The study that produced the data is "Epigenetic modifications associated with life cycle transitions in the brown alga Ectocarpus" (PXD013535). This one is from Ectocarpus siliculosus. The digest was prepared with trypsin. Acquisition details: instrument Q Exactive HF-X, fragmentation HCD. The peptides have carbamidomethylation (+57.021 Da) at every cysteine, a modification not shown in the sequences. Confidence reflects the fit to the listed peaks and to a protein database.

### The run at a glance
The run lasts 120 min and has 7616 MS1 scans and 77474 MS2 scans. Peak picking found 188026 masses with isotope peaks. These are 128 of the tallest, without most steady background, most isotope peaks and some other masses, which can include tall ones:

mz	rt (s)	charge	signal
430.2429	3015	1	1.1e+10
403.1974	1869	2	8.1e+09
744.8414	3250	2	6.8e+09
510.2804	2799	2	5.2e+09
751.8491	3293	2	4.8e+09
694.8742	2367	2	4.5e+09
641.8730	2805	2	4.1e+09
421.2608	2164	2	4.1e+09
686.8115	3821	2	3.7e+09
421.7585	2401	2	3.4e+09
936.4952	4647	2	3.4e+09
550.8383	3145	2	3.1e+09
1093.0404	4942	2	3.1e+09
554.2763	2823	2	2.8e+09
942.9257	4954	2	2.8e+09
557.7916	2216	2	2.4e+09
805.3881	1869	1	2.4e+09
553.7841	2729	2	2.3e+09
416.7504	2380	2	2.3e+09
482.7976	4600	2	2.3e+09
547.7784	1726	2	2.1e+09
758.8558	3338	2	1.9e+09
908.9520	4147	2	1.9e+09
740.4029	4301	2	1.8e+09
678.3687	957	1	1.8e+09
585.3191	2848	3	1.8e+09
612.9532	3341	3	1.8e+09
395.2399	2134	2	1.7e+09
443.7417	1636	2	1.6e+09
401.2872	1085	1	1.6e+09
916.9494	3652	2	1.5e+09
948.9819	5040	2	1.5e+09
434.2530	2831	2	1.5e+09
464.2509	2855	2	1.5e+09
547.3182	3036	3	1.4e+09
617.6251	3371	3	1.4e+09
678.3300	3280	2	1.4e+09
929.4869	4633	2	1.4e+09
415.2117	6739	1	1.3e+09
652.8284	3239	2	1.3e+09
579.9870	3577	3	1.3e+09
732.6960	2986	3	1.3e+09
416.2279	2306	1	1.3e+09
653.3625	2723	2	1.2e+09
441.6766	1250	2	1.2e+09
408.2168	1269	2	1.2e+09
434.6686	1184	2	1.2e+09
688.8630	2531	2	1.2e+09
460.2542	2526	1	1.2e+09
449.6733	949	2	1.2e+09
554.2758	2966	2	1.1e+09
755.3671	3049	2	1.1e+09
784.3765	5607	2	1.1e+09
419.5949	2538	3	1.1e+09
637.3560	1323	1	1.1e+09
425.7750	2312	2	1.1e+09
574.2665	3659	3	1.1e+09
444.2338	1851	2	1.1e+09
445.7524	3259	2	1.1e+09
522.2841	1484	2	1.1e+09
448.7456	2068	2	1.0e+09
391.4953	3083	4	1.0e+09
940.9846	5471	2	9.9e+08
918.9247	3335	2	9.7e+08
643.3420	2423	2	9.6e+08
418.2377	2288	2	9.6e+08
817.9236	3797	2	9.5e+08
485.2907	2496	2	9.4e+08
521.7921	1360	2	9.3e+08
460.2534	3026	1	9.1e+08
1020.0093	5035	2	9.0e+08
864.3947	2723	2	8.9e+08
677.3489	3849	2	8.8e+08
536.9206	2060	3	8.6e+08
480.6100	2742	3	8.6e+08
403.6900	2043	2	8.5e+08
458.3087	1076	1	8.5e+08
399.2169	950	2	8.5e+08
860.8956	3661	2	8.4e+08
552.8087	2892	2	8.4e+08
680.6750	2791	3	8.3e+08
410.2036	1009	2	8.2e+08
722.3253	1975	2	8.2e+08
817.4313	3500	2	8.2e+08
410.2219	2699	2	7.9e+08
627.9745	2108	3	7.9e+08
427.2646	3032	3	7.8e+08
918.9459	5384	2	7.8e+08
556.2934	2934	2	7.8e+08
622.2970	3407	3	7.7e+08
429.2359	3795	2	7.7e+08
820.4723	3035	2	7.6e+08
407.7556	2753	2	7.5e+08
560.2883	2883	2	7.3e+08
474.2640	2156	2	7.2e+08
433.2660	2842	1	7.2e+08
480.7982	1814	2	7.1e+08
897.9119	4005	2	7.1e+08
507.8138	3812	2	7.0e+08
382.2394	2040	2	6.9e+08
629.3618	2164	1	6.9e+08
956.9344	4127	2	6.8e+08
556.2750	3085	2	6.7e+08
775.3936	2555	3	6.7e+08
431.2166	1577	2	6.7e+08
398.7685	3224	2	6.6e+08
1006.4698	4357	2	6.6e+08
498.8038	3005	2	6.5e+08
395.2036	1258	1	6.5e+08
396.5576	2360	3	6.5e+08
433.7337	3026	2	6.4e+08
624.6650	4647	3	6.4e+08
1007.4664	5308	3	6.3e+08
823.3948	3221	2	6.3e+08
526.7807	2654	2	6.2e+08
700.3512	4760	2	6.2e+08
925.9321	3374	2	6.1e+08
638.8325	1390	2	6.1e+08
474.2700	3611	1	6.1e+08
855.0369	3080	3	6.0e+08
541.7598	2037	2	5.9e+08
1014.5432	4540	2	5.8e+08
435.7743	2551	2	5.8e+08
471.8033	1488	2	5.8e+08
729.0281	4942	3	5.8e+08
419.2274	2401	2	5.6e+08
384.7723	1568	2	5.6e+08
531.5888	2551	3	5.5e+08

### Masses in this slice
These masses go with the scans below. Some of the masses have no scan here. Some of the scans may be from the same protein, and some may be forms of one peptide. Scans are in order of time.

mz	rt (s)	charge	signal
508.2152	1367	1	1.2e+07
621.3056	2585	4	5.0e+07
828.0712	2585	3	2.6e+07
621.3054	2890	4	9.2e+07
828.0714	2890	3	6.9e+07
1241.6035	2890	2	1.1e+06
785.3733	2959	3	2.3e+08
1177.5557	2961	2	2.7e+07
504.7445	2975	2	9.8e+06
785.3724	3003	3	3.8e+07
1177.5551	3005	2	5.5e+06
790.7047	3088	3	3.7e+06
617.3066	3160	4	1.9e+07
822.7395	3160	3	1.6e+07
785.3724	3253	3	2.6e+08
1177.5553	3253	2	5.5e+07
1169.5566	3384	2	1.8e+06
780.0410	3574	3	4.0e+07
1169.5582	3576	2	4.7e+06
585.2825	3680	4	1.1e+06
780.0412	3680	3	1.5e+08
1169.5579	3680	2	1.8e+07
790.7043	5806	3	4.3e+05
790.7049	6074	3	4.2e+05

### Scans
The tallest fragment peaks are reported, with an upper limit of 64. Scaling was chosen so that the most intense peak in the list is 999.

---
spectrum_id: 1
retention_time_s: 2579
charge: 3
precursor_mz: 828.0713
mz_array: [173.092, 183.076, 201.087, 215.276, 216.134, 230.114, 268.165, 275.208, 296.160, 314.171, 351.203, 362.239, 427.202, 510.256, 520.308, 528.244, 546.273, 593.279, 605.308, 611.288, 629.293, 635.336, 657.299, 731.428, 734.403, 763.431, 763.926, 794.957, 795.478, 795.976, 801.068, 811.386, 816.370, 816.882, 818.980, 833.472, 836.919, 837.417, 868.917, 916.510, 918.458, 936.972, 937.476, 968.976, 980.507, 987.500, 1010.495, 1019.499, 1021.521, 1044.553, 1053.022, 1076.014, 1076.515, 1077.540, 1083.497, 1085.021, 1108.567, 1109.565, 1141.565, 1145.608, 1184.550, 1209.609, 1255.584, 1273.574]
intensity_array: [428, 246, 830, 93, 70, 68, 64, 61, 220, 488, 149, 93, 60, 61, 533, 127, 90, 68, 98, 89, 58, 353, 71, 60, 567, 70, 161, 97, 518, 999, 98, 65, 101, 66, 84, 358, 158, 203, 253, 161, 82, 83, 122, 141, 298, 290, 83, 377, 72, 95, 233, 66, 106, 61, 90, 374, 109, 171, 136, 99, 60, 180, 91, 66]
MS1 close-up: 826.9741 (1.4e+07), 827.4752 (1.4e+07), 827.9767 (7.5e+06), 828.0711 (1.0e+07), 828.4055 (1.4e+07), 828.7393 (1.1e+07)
Peptide call: EALMTTVHAM[+15.9949]TATQM[+15.9949]VVDGTSKK, 99%
Source protein: Glyceraldehyde-3-phosphate dehydrogenase (GAP, D7FSU9)
Fragment assignments: {"a2+": 173.092, "b2-H2O+": 183.076, "b2+": 201.087, "int(SK)": 216.134, "int(TQ)": 230.114, "y2+": 275.208, "b3-H2O+": 296.160, "b3+": 314.171, "y3+": 362.239, "b4-H2O+": 427.202, "y5+": 520.308, "b5-H2O+": 528.244, "y10-NH3++": 546.273, "y11++": 605.308, "b6-H2O+": 629.293, "y6+": 635.336, "y7+": 734.403, "b15-H2O++": 816.370, "y8+": 833.472, "y16-CH4SO++": 836.919, "y16-CH4SO++ isotope": 837.417, "y16++": 868.917, "y9-CH4SO+": 916.510, "y17++": 918.458, "y18-CH4SO++": 936.972, "y18-CH4SO++ isotope": 937.476, "y18++": 968.976, "y9+": 980.507, "y19-CH4SO++": 987.500, "y19-H2O++": 1010.495, "y19++": 1019.499, "y20-CH4SO++": 1053.022, "y20-H2O++": 1076.014, "y20-NH3++": 1076.515, "b10-H2O+": 1083.497, "y20++": 1085.021, "y10+": 1108.567, "y21-CH4SO++": 1109.565, "y21++": 1141.565, "y11-CH4SO+": 1145.608, "b11-H2O+": 1184.550, "y11+": 1209.609, "b12-H2O+": 1255.584}

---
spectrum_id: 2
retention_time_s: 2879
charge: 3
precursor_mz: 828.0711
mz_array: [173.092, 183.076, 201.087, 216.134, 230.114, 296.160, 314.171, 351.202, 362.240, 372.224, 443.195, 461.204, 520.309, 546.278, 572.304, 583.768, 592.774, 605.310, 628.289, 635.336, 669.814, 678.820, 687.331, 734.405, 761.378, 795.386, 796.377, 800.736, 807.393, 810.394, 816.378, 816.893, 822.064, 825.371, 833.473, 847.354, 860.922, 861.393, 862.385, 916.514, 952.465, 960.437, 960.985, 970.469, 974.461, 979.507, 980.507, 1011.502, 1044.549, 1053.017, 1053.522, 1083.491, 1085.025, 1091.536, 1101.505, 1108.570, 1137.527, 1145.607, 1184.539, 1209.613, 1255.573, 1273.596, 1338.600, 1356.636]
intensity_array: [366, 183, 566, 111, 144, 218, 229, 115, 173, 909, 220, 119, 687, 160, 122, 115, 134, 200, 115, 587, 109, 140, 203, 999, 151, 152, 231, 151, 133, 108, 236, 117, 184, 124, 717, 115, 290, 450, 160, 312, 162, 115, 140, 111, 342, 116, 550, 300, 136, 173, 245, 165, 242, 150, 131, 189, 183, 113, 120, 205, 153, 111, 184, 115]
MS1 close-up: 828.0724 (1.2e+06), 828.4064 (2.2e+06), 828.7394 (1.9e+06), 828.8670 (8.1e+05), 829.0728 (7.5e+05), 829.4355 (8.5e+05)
The same precursor as scan 1, but 5 min later. A modification may sit on another residue here, which would move the fragments between the two sites. The peaks in common include scan 1's y6+, y7+, y8+, y9+, y10+, y11+, y11++ and y20++.
Peptide call: EALM[+15.9949]TTVHAMTATQM[+15.9949]VVDGTSKK, 99%
Source protein: Glyceraldehyde-3-phosphate dehydrogenase (GAP, D7FSU9)
Fragment assignments: {"a2+": 173.092, "b2-H2O+": 183.076, "b2+": 201.087, "int(SK)": 216.134, "int(TQ)": 230.114, "b3-H2O+": 296.160, "b3+": 314.171, "y3+": 362.240, "b4-H2O+": 443.195, "b4+": 461.204, "y5+": 520.309, "y10-NH3++": 546.278, "b11-H2O++": 592.774, "y11++": 605.310, "b12-H2O++": 628.289, "y6+": 635.336, "b13-H2O++": 678.820, "y7+": 734.405, "y21+++": 761.378, "prec-H2O+++": 822.064, "b15++": 825.371, "y8+": 833.473, "y16++": 860.922, "y9-CH4SO+": 916.514, "b9-H2O+": 952.465, "y18++": 960.985, "b9+": 970.469, "y19-CH4SO++": 979.507, "y9+": 980.507, "y19++": 1011.502, "y20-CH4SO++": 1053.017, "y20-CH4SO++ isotope": 1053.522, "b10-H2O+": 1083.491, "y20++": 1085.025, "y10-NH3+": 1091.536, "b10+": 1101.505, "y10+": 1108.570, "b11-H2O+": 1184.539, "y11+": 1209.613, "b12-H2O+": 1255.573, "b12+": 1273.596, "b13-H2O+": 1356.636}

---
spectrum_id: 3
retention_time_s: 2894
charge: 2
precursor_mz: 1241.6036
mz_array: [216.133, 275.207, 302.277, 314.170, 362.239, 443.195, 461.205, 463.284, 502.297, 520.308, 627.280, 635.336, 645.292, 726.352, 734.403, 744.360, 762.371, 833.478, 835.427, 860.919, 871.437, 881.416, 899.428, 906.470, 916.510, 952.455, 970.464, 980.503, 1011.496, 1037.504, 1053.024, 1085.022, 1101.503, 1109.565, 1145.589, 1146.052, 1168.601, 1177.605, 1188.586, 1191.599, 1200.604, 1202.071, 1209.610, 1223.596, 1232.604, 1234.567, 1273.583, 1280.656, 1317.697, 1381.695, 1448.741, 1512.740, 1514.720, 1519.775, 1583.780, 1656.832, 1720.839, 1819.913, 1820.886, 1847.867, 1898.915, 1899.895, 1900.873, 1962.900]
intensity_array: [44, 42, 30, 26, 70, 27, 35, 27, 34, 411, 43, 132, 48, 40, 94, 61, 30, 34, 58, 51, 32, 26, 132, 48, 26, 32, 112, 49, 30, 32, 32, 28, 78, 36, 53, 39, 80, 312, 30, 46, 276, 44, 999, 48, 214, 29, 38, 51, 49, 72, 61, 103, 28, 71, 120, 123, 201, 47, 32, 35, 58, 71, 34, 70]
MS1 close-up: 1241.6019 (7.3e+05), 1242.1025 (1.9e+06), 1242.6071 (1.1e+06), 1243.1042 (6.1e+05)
Same neutral mass as scan 1, in a different charge state, but 5 min later. A modification may sit on another residue here, which would move the fragments between the two sites. Shared peaks include that scan's y3+, y5+, y6+, y7+, y8+, y9+, y11+ and y20++.
Peptide call: EALM[+15.9949]TTVHAMTATQM[+15.9949]VVDGTSKK, 99%
Source protein: Glyceraldehyde-3-phosphate dehydrogenase (GAP, D7FSU9)
Fragment assignments: {"int(SK)": 216.133, "y2+": 275.207, "b3+": 314.170, "y3+": 362.239, "b4-H2O+": 443.195, "b4+": 461.205, "y4+": 463.284, "y5-H2O+": 502.297, "y5+": 520.308, "y6+": 635.336, "b6-H2O+": 645.292, "y7+": 734.403, "b7-H2O+": 744.360, "b7+": 762.371, "y8+": 833.478, "b8-CH4SO+": 835.427, "y16++": 860.919, "a8+": 871.437, "b8-H2O+": 881.416, "b8+": 899.428, "b9-CH4SO+": 906.470, "y9-CH4SO+": 916.510, "b9-H2O+": 952.455, "b9+": 970.464, "y9+": 980.503, "y19++": 1011.496, "b10-CH4SO+": 1037.504, "y20-CH4SO++": 1053.024, "y20++": 1085.022, "b10+": 1101.503, "y11-H2O+": 1191.599, "y11+": 1209.610, "prec-H2O++": 1232.604, "b12+": 1273.583, "y12+": 1280.656, "y13-CH4SO+": 1317.697, "y13+": 1381.695, "y14-CH4SO+": 1448.741, "y14+": 1512.740, "y15-CH4SO+": 1519.775, "y15+": 1583.780, "y16-CH4SO+": 1656.832, "y16+": 1720.839, "y17+": 1819.913, "b17+": 1847.867, "b18+": 1962.900}

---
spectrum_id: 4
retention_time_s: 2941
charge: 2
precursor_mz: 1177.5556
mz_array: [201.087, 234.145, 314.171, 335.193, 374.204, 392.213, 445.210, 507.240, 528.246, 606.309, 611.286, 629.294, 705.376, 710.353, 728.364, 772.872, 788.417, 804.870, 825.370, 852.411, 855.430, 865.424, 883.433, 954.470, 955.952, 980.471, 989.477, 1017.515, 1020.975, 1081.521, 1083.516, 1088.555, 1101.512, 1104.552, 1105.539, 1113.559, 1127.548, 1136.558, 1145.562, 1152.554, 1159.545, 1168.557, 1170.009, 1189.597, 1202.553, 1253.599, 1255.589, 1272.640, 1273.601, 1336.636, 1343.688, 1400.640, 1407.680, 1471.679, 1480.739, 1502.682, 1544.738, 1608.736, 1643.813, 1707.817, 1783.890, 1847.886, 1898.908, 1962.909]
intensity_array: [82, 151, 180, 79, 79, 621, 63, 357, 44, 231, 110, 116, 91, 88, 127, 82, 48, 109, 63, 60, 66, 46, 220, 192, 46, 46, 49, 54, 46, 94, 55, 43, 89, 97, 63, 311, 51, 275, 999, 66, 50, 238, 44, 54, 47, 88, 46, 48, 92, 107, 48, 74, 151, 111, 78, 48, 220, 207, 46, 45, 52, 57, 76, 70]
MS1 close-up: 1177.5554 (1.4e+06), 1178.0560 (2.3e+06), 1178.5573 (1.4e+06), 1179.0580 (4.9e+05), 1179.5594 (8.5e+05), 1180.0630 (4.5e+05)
Compared with scan 2, the neutral mass is about 128.09 Da lighter. Recurring here: scan 2's b2+, b3+, b10+, b12+ and b15++. Shifted by that mass: that scan's y3+ to 234.145 (y2+ here), y5+ to 392.213 (y4+ here), y6+ to 507.240 (y5+ here), y7+ to 606.309 (y6+ here), y8+ to 705.376 (y7+ here).
Peptide call: EALMTTVHAM[+15.9949]TATQM[+15.9949]VVDGTSK, 99%
Source protein: Glyceraldehyde-3-phosphate dehydrogenase (GAP, D7FSU9)
Fragment assignments: {"b2+": 201.087, "y2+": 234.145, "b3+": 314.171, "y3+": 335.193, "y4-H2O+": 374.204, "y4+": 392.213, "b4+": 445.210, "y5+": 507.240, "b5-H2O+": 528.246, "y6+": 606.309, "b6-H2O+": 629.294, "y7+": 705.376, "b7-H2O+": 728.364, "y15-CH4SO++": 772.872, "y8-CH4SO+": 788.417, "y15++": 804.870, "b15++": 825.370, "y8+": 852.411, "b8-H2O+": 865.424, "b8+": 883.433, "b9+": 954.470, "y9+": 980.471, "y10-CH4SO+": 1017.515, "y19++": 1020.975, "y10+": 1081.521, "y11-CH4SO+": 1088.555, "b10+": 1101.512, "prec-CH4SO++": 1145.562, "y11+": 1152.554, "prec-H2O++": 1168.557, "y12-CH4SO+": 1189.597, "b11+": 1202.553, "y12+": 1253.599, "b12-H2O+": 1255.589, "b12+": 1273.601, "y13-CH4SO+": 1336.636, "y13+": 1400.640, "y14-CH4SO+": 1407.680, "y14+": 1471.679, "y15-CH4SO+": 1544.738, "y15+": 1608.736, "y16-CH4SO+": 1643.813, "y16+": 1707.817, "b18-CH4SO+": 1898.908, "b18+": 1962.909}

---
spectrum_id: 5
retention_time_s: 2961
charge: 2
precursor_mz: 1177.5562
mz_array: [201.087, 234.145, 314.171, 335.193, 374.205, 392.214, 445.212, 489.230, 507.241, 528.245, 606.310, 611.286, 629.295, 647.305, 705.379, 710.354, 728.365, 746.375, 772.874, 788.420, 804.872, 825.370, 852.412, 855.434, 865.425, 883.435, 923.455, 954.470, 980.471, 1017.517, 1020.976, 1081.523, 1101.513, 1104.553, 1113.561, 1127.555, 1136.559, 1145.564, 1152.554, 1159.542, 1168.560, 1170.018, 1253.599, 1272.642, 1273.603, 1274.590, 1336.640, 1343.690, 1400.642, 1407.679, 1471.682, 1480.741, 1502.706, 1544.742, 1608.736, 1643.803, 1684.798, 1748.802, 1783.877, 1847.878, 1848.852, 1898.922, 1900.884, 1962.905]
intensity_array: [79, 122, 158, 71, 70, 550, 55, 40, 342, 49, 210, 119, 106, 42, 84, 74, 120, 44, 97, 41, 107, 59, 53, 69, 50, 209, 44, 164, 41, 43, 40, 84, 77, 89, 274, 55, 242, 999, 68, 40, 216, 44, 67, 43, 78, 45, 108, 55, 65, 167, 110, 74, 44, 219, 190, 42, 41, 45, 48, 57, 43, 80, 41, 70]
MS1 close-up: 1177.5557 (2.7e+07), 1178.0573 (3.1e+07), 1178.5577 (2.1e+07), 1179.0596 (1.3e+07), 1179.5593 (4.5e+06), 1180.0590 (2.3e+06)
Same precursor as scan 4 and at about the same time. Shared peaks include scan 4's y10+, y11+, y12+, y13+, y14+, y15+, y15++ and y19++.
Peptide call: EALMTTVHAM[+15.9949]TATQM[+15.9949]VVDGTSK, 99%
Source protein: Glyceraldehyde-3-phosphate dehydrogenase (GAP, D7FSU9)
Fragment assignments: {"b2+": 201.087, "y2+": 234.145, "b3+": 314.171, "y3+": 335.193, "y4-H2O+": 374.205, "y4+": 392.214, "b4+": 445.212, "y5-H2O+": 489.230, "y5+": 507.241, "b5-H2O+": 528.245, "y6+": 606.310, "b6-H2O+": 629.295, "b6+": 647.305, "y7+": 705.379, "b7-H2O+": 728.365, "b7+": 746.375, "y15-CH4SO++": 772.874, "y8-CH4SO+": 788.420, "y15++": 804.872, "b15++": 825.370, "y8+": 852.412, "a8+": 855.434, "b8-H2O+": 865.425, "b8+": 883.435, "b9+": 954.470, "y9+": 980.471, "y10-CH4SO+": 1017.517, "y19++": 1020.976, "y10+": 1081.523, "b10+": 1101.513, "prec-CH4SO++": 1145.564, "y11+": 1152.554, "prec-H2O++": 1168.560, "y12+": 1253.599, "b12+": 1273.603, "y13-CH4SO+": 1336.640, "y13+": 1400.642, "y14-CH4SO+": 1407.679, "y14+": 1471.682, "b14+": 1502.706, "y15-CH4SO+": 1544.742, "y15+": 1608.736, "y16-CH4SO+": 1643.803, "b16-CH4SO+": 1684.798, "b16+": 1748.802, "b17-CH4SO+": 1783.877, "b17+": 1847.878, "b18+": 1962.905}

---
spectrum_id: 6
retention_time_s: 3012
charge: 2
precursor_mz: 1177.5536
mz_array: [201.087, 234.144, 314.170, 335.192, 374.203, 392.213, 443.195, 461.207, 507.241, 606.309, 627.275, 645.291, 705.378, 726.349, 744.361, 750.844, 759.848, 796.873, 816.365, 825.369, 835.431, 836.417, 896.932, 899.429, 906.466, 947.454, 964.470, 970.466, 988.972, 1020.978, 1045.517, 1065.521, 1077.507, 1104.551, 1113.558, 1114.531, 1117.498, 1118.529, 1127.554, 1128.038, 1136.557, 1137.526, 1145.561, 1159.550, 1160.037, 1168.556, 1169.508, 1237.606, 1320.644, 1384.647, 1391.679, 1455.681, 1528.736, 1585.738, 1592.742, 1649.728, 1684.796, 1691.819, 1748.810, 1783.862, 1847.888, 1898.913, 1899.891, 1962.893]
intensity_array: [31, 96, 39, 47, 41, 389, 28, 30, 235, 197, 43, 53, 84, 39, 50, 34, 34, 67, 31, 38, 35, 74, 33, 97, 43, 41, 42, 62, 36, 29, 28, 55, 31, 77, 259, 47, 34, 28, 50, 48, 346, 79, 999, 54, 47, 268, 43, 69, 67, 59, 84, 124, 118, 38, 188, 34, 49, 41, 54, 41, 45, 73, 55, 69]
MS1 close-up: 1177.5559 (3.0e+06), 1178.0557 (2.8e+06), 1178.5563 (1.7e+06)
The same precursor as scan 4. A modification may sit on another residue here, which would move the fragments between the two sites. Shared peaks include that scan's b18+, y2+, y3+, y4+, y5+, y6+, y7+ and y19++.
Peptide call: EALM[+15.9949]TTVHAM[+15.9949]TATQMVVDGTSK, 99%
Source protein: Glyceraldehyde-3-phosphate dehydrogenase (GAP, D7FSU9)
Fragment assignments: {"b2+": 201.087, "y2+": 234.144, "b3+": 314.170, "y3+": 335.192, "y4-H2O+": 374.203, "y4+": 392.213, "b4-H2O+": 443.195, "b4+": 461.207, "y5+": 507.241, "y6+": 606.309, "b12++": 645.291, "y7+": 705.378, "b7-H2O+": 744.361, "b14-H2O++": 750.844, "b14++": 759.848, "y15++": 796.873, "b15-H2O++": 816.365, "b15++": 825.369, "b8-CH4SO+": 835.431, "y8+": 836.417, "y17++": 896.932, "b8+": 899.429, "b9-CH4SO+": 906.466, "y18++": 947.454, "y9+": 964.470, "b9+": 970.466, "y19-CH4SO++": 988.972, "y19++": 1020.978, "y20-CH4SO++": 1045.517, "y10+": 1065.521, "y20++": 1077.507, "b10+": 1117.498, "y11+": 1136.557, "prec-CH4SO++": 1145.561, "prec-H2O++": 1168.556, "y12+": 1237.606, "y13-CH4SO+": 1320.644, "y13+": 1384.647, "y14-CH4SO+": 1391.679, "y14+": 1455.681, "y15-CH4SO+": 1528.736, "b15-CH4SO+": 1585.738, "y15+": 1592.742, "b15+": 1649.728, "b16-CH4SO+": 1684.796, "y16+": 1691.819, "b16+": 1748.810, "b17-CH4SO+": 1783.862, "b18+": 1962.893}

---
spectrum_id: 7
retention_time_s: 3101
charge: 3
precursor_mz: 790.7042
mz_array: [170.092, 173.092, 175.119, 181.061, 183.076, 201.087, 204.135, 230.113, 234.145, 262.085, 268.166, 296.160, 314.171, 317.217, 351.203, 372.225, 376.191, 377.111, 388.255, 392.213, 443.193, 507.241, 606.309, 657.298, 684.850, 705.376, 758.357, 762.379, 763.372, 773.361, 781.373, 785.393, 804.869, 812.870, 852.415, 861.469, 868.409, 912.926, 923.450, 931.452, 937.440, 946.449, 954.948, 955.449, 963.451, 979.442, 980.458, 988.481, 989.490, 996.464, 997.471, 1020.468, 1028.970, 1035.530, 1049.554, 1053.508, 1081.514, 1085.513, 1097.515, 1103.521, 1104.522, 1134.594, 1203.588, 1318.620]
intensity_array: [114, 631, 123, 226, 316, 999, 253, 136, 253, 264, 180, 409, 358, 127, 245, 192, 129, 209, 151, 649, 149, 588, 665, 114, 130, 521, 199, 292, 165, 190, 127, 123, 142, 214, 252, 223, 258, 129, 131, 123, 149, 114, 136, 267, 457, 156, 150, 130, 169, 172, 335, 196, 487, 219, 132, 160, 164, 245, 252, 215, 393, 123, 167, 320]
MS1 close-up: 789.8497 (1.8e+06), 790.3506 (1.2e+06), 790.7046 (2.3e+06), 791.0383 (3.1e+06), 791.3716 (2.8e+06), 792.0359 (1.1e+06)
Compared with scan 5, this peptide measures about 15.99 Da heavier. Recurring here: scan 5's b2+, b3+, y2+, y4+, y5+, y6+ and y7+. Shifted by that mass, divided by the ion's charge: scan 5's y8+ to 868.409, y9+ to 996.464, y10+ to 1097.515, y15++ to 812.870, y19++ to 1028.970.
Peptide call: EALMTTVHAM[+15.9949]TATQM[+31.9898]VVDGTSK, 85% / another sequence or form, 15%
Source protein: Glyceraldehyde-3-phosphate dehydrogenase (GAP, D7FSU9)
Fragment assignments: {"a2+": 173.092, "b2-H2O+": 183.076, "b2+": 201.087, "int(TQ)": 230.113, "y2+": 234.145, "b3-H2O+": 296.160, "b3+": 314.171, "y4+": 392.213, "y5+": 507.241, "y6+": 606.309, "y7+": 705.376, "y15++": 812.870, "y8+": 868.409, "y17++": 912.926, "y18-CH4SO++": 931.452, "y18++": 963.451, "y9-NH3+": 979.442, "y9+": 996.464, "y19++": 1028.970, "y20-CH4SO++": 1053.508, "y20++": 1085.513, "y10+": 1097.515}

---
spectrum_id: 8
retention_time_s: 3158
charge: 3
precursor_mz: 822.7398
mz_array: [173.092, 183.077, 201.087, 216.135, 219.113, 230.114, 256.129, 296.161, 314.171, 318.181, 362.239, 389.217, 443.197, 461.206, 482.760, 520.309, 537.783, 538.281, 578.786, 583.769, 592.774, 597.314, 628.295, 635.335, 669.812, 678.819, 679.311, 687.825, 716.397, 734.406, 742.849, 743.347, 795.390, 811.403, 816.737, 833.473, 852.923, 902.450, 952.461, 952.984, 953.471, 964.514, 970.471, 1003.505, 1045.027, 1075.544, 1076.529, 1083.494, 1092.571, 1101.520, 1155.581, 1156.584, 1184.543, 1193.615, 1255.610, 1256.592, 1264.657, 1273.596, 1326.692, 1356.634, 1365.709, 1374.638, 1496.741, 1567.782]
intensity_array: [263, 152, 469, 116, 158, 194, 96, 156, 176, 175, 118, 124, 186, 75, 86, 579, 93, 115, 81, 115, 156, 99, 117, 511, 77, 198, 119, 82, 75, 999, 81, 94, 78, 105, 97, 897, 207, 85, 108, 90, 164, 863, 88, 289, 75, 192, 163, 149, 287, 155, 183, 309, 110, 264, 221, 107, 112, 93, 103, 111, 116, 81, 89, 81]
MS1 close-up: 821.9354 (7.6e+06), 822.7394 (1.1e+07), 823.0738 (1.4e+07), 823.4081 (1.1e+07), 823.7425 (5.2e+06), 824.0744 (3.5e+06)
Compared with scan 2, this peptide measures about 15.99 Da lighter. Shared peaks include that scan's b4+, b9+, b12+, y3+, y5+, y6+, y7+ and y8+. Moved by the same mass, divided by the ion's charge: that scan's y9+ to 964.514, y10+ to 1092.571, y11+ to 1193.615, y11++ to 597.314, y16++ to 852.923.
Peptide call: EALM[+15.9949]TTVHAMTATQMVVDGTSKK, 99%
Source protein: Glyceraldehyde-3-phosphate dehydrogenase (GAP, D7FSU9)
Fragment assignments: {"a2+": 173.092, "b2-H2O+": 183.077, "b2+": 201.087, "int(SK)": 216.135, "int(TQ)": 230.114, "b3-H2O+": 296.161, "b3+": 314.171, "y3+": 362.239, "b4-H2O+": 443.197, "b4+": 461.206, "y9++": 482.760, "y5+": 520.309, "y10-H2O++": 537.783, "y10-NH3++": 538.281, "b11-H2O++": 592.774, "y11++": 597.314, "b12-H2O++": 628.295, "y6+": 635.335, "b13-H2O++": 678.819, "b13++": 687.825, "y7-H2O+": 716.397, "y7+": 734.406, "b14-H2O++": 742.849, "b14-H2O++ isotope": 743.347, "prec-H2O+++": 816.737, "y8+": 833.473, "y16++": 852.923, "y17++": 902.450, "b9-H2O+": 952.461, "y18++": 952.984, "y9+": 964.514, "b9+": 970.471, "y19++": 1003.505, "y10-NH3+": 1075.544, "b10-H2O+": 1083.494, "y10+": 1092.571, "b11-H2O+": 1184.543, "y11+": 1193.615, "y12+": 1264.657, "b12+": 1273.596, "b13-H2O+": 1356.634, "y13+": 1365.709, "b13+": 1374.638, "y14+": 1496.741, "y15+": 1567.782}

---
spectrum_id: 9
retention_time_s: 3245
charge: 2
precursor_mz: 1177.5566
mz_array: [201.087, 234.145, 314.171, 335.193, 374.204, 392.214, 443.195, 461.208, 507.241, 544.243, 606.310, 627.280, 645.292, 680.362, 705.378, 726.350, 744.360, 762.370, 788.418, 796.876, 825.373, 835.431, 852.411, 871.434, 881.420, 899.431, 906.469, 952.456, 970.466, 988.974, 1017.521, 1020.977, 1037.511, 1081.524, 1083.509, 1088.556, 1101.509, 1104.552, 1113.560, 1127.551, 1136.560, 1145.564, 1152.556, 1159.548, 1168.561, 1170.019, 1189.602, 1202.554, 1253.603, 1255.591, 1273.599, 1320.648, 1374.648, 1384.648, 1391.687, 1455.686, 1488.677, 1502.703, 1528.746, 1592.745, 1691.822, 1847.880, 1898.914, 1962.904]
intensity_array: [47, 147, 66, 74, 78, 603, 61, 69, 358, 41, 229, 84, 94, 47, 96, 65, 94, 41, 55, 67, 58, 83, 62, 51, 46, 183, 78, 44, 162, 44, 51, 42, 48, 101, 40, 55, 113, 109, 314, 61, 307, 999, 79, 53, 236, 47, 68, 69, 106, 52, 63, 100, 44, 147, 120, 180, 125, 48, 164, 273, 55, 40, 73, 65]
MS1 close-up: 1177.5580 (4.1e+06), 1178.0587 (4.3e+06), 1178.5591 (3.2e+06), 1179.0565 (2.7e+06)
The same precursor as scan 5, but 5 min later. A modification may sit on another residue here, which would move the fragments between the two sites. Recurring here: that scan's y5+, y6+, y7+, y8+, y10+, y11+, y12+ and y19++.
Peptide call: EALM[+15.9949]TTVHAMTATQM[+15.9949]VVDGTSK, 99%
Source protein: Glyceraldehyde-3-phosphate dehydrogenase (GAP, D7FSU9)
Fragment assignments: {"b2+": 201.087, "y2+": 234.145, "b3+": 314.171, "y3+": 335.193, "y4-H2O+": 374.204, "y4+": 392.214, "b4-H2O+": 443.195, "b4+": 461.208, "y5+": 507.241, "b5-H2O+": 544.243, "y6+": 606.310, "b6-H2O+": 645.292, "y7+": 705.378, "b7-H2O+": 744.360, "b7+": 762.370, "y8-CH4SO+": 788.418, "y15++": 796.876, "b15++": 825.373, "b8-CH4SO+": 835.431, "y8+": 852.411, "a8+": 871.434, "b8-H2O+": 881.420, "b8+": 899.431, "b9-CH4SO+": 906.469, "b9-H2O+": 952.456, "b9+": 970.466, "y19-CH4SO++": 988.974, "y10-CH4SO+": 1017.521, "y19++": 1020.977, "b10-CH4SO+": 1037.511, "y10+": 1081.524, "b10-H2O+": 1083.509, "y11-CH4SO+": 1088.556, "b10+": 1101.509, "prec-CH4SO++": 1145.564, "y11+": 1152.556, "prec-H2O++": 1168.561, "y12-CH4SO+": 1189.602, "b11+": 1202.554, "y12+": 1253.603, "b12-H2O+": 1255.591, "b12+": 1273.599, "y13-CH4SO+": 1320.648, "b13+": 1374.648, "y13+": 1384.648, "y14-CH4SO+": 1391.687, "y14+": 1455.686, "b14+": 1502.703, "y15-CH4SO+": 1528.746, "y15+": 1592.745, "y16+": 1691.822, "b17+": 1847.880, "b18-CH4SO+": 1898.914, "b18+": 1962.904}

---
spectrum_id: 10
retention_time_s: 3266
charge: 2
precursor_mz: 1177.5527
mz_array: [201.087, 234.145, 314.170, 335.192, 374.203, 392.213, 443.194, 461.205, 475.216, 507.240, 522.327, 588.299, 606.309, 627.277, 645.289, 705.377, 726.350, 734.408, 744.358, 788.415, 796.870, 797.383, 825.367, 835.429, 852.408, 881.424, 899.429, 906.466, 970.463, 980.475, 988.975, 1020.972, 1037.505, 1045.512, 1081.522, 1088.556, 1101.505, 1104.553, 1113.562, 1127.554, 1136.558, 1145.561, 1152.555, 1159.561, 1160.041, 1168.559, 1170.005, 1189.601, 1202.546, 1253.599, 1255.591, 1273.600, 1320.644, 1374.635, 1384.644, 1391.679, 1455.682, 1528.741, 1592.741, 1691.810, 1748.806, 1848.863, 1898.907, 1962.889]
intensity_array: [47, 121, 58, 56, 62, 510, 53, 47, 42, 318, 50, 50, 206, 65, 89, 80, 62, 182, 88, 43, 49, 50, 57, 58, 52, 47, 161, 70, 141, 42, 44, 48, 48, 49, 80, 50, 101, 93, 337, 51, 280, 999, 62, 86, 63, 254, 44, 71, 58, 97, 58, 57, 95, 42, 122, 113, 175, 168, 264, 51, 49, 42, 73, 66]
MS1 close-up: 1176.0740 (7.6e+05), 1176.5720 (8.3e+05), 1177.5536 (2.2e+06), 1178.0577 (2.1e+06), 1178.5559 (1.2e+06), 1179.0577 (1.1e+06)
The same precursor as scan 6, but 4 min later. A modification may sit on another residue here, which would move the fragments between the two sites. Recurring here: that scan's y6+, y7+, y13+, y14+, y15+, y15++, y16+ and y19++.
Peptide call: EALM[+15.9949]TTVHAMTATQM[+15.9949]VVDGTSK, 99%
Source protein: Glyceraldehyde-3-phosphate dehydrogenase (GAP, D7FSU9)
Fragment assignments: {"b2+": 201.087, "y2+": 234.145, "b3+": 314.170, "y3+": 335.192, "y4-H2O+": 374.203, "y4+": 392.213, "b4-H2O+": 443.194, "b4+": 461.205, "y5+": 507.240, "y6-H2O+": 588.299, "y6+": 606.309, "b6-H2O+": 645.289, "y7+": 705.377, "b7-H2O+": 744.358, "y8-CH4SO+": 788.415, "y15++": 796.870, "b15++": 825.367, "b8-CH4SO+": 835.429, "y8+": 852.408, "b8-H2O+": 881.424, "b8+": 899.429, "b9-CH4SO+": 906.466, "b9+": 970.463, "y9+": 980.475, "y19-CH4SO++": 988.975, "y19++": 1020.972, "b10-CH4SO+": 1037.505, "y10+": 1081.522, "y11-CH4SO+": 1088.556, "b10+": 1101.505, "prec-CH4SO++": 1145.561, "y11+": 1152.555, "prec-H2O++": 1168.559, "y12-CH4SO+": 1189.601, "b11+": 1202.546, "y12+": 1253.599, "b12-H2O+": 1255.591, "b12+": 1273.600, "y13-CH4SO+": 1320.644, "b13+": 1374.635, "y13+": 1384.644, "y14-CH4SO+": 1391.679, "y14+": 1455.682, "y15-CH4SO+": 1528.741, "y15+": 1592.741, "y16+": 1691.810, "b16+": 1748.806, "b18-CH4SO+": 1898.907, "b18+": 1962.889}

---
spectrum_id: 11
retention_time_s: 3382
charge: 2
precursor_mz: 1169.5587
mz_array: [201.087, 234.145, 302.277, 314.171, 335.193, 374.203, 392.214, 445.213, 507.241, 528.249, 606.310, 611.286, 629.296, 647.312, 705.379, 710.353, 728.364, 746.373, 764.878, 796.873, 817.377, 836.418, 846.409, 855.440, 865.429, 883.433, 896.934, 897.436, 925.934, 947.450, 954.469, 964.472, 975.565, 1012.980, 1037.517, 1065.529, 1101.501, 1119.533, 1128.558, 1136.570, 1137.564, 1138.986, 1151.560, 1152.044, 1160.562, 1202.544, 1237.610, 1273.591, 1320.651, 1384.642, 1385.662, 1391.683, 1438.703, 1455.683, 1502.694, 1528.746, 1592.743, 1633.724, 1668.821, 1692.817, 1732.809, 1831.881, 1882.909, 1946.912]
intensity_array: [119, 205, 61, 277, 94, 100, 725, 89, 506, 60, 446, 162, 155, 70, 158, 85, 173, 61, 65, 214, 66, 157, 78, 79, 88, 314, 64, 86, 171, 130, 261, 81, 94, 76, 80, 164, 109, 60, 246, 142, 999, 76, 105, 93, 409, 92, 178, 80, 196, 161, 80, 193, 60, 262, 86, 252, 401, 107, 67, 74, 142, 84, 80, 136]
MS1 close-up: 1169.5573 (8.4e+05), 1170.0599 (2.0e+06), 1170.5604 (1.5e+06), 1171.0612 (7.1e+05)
Compared with scan 10, the neutral mass is about 15.99 Da lighter. Shared peaks include that scan's y4+, y5+, y6+, y7+, y13+, y14+, y15+ and y15++. Moved by the same mass, divided by the ion's charge: that scan's b4+ to 445.213, b8+ to 883.433, b9+ to 954.469, b15++ to 817.377, b16+ to 1732.809.
Peptide call: EALMTTVHAM[+15.9949]TATQMVVDGTSK, 99%
Source protein: Glyceraldehyde-3-phosphate dehydrogenase (GAP, D7FSU9)
Fragment assignments: {"b2+": 201.087, "y2+": 234.145, "b3+": 314.171, "y3+": 335.193, "y4-H2O+": 374.203, "y4+": 392.214, "b4+": 445.213, "y5+": 507.241, "b5-H2O+": 528.249, "y6+": 606.310, "b6-H2O+": 629.296, "b6+": 647.312, "y7+": 705.379, "b7-H2O+": 728.364, "b7+": 746.373, "y15-CH4SO++": 764.878, "y15++": 796.873, "b15++": 817.377, "y8+": 836.418, "y16++": 846.409, "a8+": 855.440, "b8-H2O+": 865.429, "b8+": 883.433, "y17++": 896.934, "y17++ isotope": 897.436, "y18++": 947.450, "b9+": 954.469, "y9+": 964.472, "y19++": 1012.980, "y10+": 1065.529, "b10+": 1101.501, "y11-NH3+": 1119.533, "y11+": 1136.570, "prec-CH4SO++": 1137.564, "prec-H2O++": 1160.562, "b11+": 1202.544, "y12+": 1237.610, "b12+": 1273.591, "y13-CH4SO+": 1320.651, "y13+": 1384.642, "y14-CH4SO+": 1391.683, "b14-CH4SO+": 1438.703, "y14+": 1455.683, "b14+": 1502.694, "y15-CH4SO+": 1528.746, "y15+": 1592.743, "b15+": 1633.724, "b16+": 1732.809, "b17+": 1831.881, "b18-CH4SO+": 1882.909, "b18+": 1946.912}

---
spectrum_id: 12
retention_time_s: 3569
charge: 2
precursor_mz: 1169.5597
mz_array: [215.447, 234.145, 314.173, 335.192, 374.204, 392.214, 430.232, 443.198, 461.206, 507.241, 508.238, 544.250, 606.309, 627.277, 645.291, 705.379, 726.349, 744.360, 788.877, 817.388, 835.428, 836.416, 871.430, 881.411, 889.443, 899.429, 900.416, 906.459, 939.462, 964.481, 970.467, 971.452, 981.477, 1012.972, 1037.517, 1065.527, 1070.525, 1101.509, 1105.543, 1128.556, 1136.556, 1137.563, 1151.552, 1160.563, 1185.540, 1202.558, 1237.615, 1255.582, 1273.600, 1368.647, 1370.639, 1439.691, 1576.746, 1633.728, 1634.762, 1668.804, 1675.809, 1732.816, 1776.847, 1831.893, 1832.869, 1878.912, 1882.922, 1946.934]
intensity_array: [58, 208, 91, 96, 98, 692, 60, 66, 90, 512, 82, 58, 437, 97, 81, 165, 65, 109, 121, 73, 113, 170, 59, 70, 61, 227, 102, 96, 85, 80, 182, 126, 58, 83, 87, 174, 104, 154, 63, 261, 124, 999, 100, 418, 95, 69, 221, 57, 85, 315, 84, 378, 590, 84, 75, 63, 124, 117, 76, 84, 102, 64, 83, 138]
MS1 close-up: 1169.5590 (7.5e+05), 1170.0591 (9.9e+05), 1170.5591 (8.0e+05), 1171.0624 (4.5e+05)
Same precursor as scan 11, but 3 min later. A modification may sit on another residue here, which would move the fragments between the two sites. The peaks in common include that scan's y6+, y7+, y8+, y9+, y10+, y11+, y12+ and y19++.
Peptide call: EALM[+15.9949]TTVHAMTATQMVVDGTSK, 99%
Source protein: Glyceraldehyde-3-phosphate dehydrogenase (GAP, D7FSU9)
Fragment assignments: {"y2+": 234.145, "b3+": 314.173, "y3+": 335.192, "y4-H2O+": 374.204, "y4+": 392.214, "b4-H2O+": 443.198, "b4+": 461.206, "y5+": 507.241, "b5-H2O+": 544.250, "y6+": 606.309, "b6-H2O+": 645.291, "y7+": 705.379, "b7-H2O+": 744.360, "y15++": 788.877, "b15++": 817.388, "b8-CH4SO+": 835.428, "y8+": 836.416, "a8+": 871.430, "b8-H2O+": 881.411, "b8+": 899.429, "y18++": 939.462, "y9+": 964.481, "b9+": 970.467, "y19++": 1012.972, "y10+": 1065.527, "b10+": 1101.509, "y11+": 1136.556, "prec-CH4SO++": 1137.563, "prec-H2O++": 1160.563, "b11+": 1202.558, "y12+": 1237.615, "b12-H2O+": 1255.582, "b12+": 1273.600, "y13+": 1368.647, "y14+": 1439.691, "y15+": 1576.746, "b15+": 1633.728, "b16-CH4SO+": 1668.804, "y16+": 1675.809, "b16+": 1732.816, "y17+": 1776.847, "b17+": 1831.893, "b18+": 1946.934}

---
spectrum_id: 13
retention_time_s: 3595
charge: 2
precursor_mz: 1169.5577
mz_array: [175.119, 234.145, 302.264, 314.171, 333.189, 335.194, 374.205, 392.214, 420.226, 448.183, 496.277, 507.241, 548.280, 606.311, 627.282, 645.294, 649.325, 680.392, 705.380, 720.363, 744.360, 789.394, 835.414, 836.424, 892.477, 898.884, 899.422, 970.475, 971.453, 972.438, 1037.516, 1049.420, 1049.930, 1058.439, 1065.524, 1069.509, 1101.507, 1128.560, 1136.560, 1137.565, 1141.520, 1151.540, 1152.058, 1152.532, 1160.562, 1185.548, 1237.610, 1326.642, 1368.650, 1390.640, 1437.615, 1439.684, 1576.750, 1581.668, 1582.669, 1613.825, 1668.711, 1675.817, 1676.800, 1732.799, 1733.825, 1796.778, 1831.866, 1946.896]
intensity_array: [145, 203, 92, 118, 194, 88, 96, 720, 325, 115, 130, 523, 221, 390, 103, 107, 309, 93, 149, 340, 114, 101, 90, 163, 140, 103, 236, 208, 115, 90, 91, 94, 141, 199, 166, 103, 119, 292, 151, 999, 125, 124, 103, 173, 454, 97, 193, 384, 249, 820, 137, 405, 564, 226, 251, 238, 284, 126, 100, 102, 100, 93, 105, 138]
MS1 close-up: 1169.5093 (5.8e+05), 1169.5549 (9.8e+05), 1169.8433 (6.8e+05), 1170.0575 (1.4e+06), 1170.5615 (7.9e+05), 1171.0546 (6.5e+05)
The same precursor as scan 11, but 4 min later. A modification may sit on another residue here, which would move the fragments between the two sites. Recurring here: that scan's y4+, y5+, y6+, y7+, y8+, y10+, y11+ and y12+.
Peptide call: EALM[+15.9949]TTVHAMTATQMVVDGTSK, 99%
Source protein: Glyceraldehyde-3-phosphate dehydrogenase (GAP, D7FSU9)
Fragment assignments: {"y2+": 234.145, "b3+": 314.171, "y3+": 335.194, "y4-H2O+": 374.205, "y4+": 392.214, "y5+": 507.241, "y6+": 606.311, "b6-H2O+": 645.294, "y7+": 705.380, "b7-H2O+": 744.360, "y8+": 836.424, "b8+": 899.422, "b9+": 970.475, "y20-CH4SO++": 1037.516, "y10+": 1065.524, "y20++": 1069.509, "b10+": 1101.507, "y11+": 1136.560, "prec-CH4SO++": 1137.565, "prec-H2O++": 1160.562, "y12+": 1237.610, "y13+": 1368.650, "y14+": 1439.684, "y15+": 1576.750, "y16+": 1675.817, "b16+": 1732.799, "b17+": 1831.866, "b18+": 1946.896}

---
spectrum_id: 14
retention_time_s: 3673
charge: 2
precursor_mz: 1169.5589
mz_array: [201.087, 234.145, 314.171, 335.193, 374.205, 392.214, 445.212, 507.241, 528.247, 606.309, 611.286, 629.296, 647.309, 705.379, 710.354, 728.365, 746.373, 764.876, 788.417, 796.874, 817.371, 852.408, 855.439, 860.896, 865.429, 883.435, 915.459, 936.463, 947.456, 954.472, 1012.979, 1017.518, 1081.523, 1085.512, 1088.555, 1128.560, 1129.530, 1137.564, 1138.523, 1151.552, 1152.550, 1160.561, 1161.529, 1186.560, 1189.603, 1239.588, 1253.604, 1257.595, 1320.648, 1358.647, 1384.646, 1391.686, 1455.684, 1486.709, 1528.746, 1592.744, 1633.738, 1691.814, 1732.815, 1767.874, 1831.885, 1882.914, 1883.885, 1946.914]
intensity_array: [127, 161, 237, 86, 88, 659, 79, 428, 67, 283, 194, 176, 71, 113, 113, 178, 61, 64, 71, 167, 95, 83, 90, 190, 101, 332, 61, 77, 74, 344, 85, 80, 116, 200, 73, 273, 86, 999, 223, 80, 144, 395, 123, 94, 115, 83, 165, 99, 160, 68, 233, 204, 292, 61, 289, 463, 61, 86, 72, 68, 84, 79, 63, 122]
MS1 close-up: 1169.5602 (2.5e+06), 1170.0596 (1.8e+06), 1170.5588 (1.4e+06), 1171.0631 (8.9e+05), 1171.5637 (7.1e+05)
Same precursor as scan 11, but 5 min later. A modification may sit on another residue here, which would move the fragments between the two sites. Recurring here: scan 11's y6+, y7+, y13+, y14+, y15+, y15++, y18++ and y19++.
Peptide call: EALMTTVHAMTATQM[+15.9949]VVDGTSK, 99%
Source protein: Glyceraldehyde-3-phosphate dehydrogenase (GAP, D7FSU9)
Fragment assignments: {"b2+": 201.087, "y2+": 234.145, "b3+": 314.171, "y3+": 335.193, "y4-H2O+": 374.205, "y4+": 392.214, "b4+": 445.212, "y5+": 507.241, "b5-H2O+": 528.247, "y6+": 606.309, "b12++": 629.296, "b6+": 647.309, "y7+": 705.379, "b7-H2O+": 728.365, "b7+": 746.373, "y15-CH4SO++": 764.876, "y8-CH4SO+": 788.417, "y15++": 796.874, "b15++": 817.371, "y8+": 852.408, "a8+": 855.439, "b8-H2O+": 865.429, "b8+": 883.435, "y18-CH4SO++": 915.459, "b9-H2O+": 936.463, "y18++": 947.456, "b9+": 954.472, "y19++": 1012.979, "y10-CH4SO+": 1017.518, "y10+": 1081.523, "b10+": 1085.512, "y11-CH4SO+": 1088.555, "prec-CH4SO++": 1137.564, "y11+": 1152.550, "prec-H2O++": 1160.561, "b11+": 1186.560, "y12-CH4SO+": 1189.603, "b12-H2O+": 1239.588, "y12+": 1253.604, "b12+": 1257.595, "y13-CH4SO+": 1320.648, "b13+": 1358.647, "y13+": 1384.646, "y14-CH4SO+": 1391.686, "y14+": 1455.684, "b14+": 1486.709, "y15-CH4SO+": 1528.746, "y15+": 1592.744, "b15+": 1633.738, "y16+": 1691.814, "b16+": 1732.815, "b17-CH4SO+": 1767.874, "b17+": 1831.885, "b18-CH4SO+": 1882.914, "b18+": 1946.914}

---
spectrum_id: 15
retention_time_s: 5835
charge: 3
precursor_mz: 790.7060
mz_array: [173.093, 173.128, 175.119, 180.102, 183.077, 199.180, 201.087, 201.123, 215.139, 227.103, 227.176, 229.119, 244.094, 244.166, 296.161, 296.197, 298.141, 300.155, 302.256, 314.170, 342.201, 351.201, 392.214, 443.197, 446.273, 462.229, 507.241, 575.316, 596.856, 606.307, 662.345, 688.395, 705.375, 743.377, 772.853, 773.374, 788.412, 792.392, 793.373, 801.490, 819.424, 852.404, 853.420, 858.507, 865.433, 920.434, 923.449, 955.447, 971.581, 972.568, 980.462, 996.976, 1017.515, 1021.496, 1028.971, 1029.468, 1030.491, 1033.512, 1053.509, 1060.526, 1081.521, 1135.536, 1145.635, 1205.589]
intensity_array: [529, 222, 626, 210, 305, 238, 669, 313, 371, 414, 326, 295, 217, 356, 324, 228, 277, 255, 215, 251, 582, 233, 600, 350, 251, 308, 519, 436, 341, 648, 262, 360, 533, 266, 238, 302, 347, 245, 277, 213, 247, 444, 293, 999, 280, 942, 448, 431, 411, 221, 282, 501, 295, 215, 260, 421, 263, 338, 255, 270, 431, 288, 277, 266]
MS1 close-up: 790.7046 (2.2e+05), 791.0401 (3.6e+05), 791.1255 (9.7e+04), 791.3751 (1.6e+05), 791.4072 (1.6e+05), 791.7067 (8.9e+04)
Peptide call: EALM[+15.9949]TTVHAMTATQM[+31.9898]VVDGTSK, 20% / EALM[+15.9949]TTVHAM[+31.9898]TATQMVVDGTSK, 15% / another sequence or form, 65%
The doubt is over which residue is modified.
Source protein: Glyceraldehyde-3-phosphate dehydrogenase (GAP, D7FSU9), if the peptide is right
Fragment assignments (best match): {"a2+": 173.093, "b2-H2O+": 183.077, "b2+": 201.087, "b3-H2O+": 296.161, "b3+": 314.170, "y4+": 392.214, "b4-H2O+": 443.197, "y5+": 507.241, "y6+": 606.307, "y7+": 705.375, "y18++": 955.447, "y19-CH4SO++": 996.976, "y19++": 1028.971, "y19++ isotope": 1029.468}

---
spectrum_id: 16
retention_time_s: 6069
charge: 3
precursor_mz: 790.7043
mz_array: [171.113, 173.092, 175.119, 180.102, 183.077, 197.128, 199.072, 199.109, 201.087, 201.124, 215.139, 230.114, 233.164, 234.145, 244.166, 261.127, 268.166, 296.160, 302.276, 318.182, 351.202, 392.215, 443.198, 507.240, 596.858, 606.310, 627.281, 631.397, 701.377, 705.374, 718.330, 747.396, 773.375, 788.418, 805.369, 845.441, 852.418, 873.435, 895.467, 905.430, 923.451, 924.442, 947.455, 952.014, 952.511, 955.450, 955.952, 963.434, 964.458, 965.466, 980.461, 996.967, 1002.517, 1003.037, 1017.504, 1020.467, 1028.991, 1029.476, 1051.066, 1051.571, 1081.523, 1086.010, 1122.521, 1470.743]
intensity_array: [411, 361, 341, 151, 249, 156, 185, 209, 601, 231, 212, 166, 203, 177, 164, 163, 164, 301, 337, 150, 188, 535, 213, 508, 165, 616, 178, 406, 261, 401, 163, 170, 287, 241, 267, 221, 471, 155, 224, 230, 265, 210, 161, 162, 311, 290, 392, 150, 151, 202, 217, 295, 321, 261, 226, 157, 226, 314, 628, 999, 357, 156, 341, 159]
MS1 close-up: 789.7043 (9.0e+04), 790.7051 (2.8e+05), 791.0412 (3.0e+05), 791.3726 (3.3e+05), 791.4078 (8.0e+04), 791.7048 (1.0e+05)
Same precursor as scan 7, but 49 min later. A modification may sit on another residue here, which would move the fragments between the two sites. Recurring here: that scan's b2+, y2+, y4+, y5+, y6+ and y7+.
Peptide call: EALM[+31.9898]TTVHAMTATQM[+15.9949]VVDGTSK, 80% / EALMTTVHAM[+31.9898]TATQM[+15.9949]VVDGTSK, 10%
The doubt is over which residue is modified.
Source protein: Glyceraldehyde-3-phosphate dehydrogenase (GAP, D7FSU9)
Fragment assignments (best match): {"a2+": 173.092, "b2-H2O+": 183.077, "b2+": 201.087, "y2+": 234.145, "b3-H2O+": 296.160, "y4+": 392.215, "y5+": 507.240, "y6+": 606.310, "y7+": 705.374, "y8-CH4SO+": 788.418, "y8+": 852.418, "y18++": 947.455, "y9-NH3+": 963.434, "y9+": 980.461, "y19-NH3++": 1020.467, "y10+": 1081.523}

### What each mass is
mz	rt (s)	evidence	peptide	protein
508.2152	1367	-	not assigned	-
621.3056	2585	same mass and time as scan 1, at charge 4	EALMTTVHAM[+15.9949]TATQM[+15.9949]VVDGTSKK	GAP
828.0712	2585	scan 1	EALMTTVHAM[+15.9949]TATQM[+15.9949]VVDGTSKK	GAP
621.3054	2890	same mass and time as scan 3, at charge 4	EALM[+15.9949]TTVHAMTATQM[+15.9949]VVDGTSKK	GAP
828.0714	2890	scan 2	EALM[+15.9949]TTVHAMTATQM[+15.9949]VVDGTSKK	GAP
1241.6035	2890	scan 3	EALM[+15.9949]TTVHAMTATQM[+15.9949]VVDGTSKK	GAP
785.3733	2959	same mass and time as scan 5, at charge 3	EALMTTVHAM[+15.9949]TATQM[+15.9949]VVDGTSK	GAP
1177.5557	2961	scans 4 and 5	EALMTTVHAM[+15.9949]TATQM[+15.9949]VVDGTSK	GAP
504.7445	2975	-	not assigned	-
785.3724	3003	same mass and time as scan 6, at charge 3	EALM[+15.9949]TTVHAM[+15.9949]TATQMVVDGTSK	GAP
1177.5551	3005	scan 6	EALM[+15.9949]TTVHAM[+15.9949]TATQMVVDGTSK	GAP
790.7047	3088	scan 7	EALMTTVHAM[+15.9949]TATQM[+31.9898]VVDGTSK	GAP
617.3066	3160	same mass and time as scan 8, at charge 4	EALM[+15.9949]TTVHAMTATQMVVDGTSKK	GAP
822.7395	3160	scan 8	EALM[+15.9949]TTVHAMTATQMVVDGTSKK	GAP
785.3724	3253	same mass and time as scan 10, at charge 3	EALM[+15.9949]TTVHAMTATQM[+15.9949]VVDGTSK	GAP
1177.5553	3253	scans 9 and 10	EALM[+15.9949]TTVHAMTATQM[+15.9949]VVDGTSK	GAP
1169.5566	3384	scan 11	EALMTTVHAM[+15.9949]TATQMVVDGTSK	GAP
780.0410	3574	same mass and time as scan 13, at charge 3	EALM[+15.9949]TTVHAMTATQMVVDGTSK	GAP
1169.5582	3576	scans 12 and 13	EALM[+15.9949]TTVHAMTATQMVVDGTSK	GAP
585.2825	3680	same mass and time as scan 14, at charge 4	EALMTTVHAMTATQM[+15.9949]VVDGTSK	GAP
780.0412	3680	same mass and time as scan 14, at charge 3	EALMTTVHAMTATQM[+15.9949]VVDGTSK	GAP
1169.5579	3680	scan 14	EALMTTVHAMTATQM[+15.9949]VVDGTSK	GAP
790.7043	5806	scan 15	EALM[+15.9949]TTVHAMTATQM[+31.9898]VVDGTSK (only a guess)	GAP, if the peptide is right
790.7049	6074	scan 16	EALM[+31.9898]TTVHAMTATQM[+15.9949]VVDGTSK (site uncertain)	GAP

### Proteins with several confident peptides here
- Scans 1, 2, 3, 4, 5, 6, 7, 8, 9, 10, 11, 12, 13, 14 and 16: 2 peptides of Glyceraldehyde-3-phosphate dehydrogenase (GAP, D7FSU9). These scans cover residues 214-236 of its 385 residues. Scan 15 may belong here too.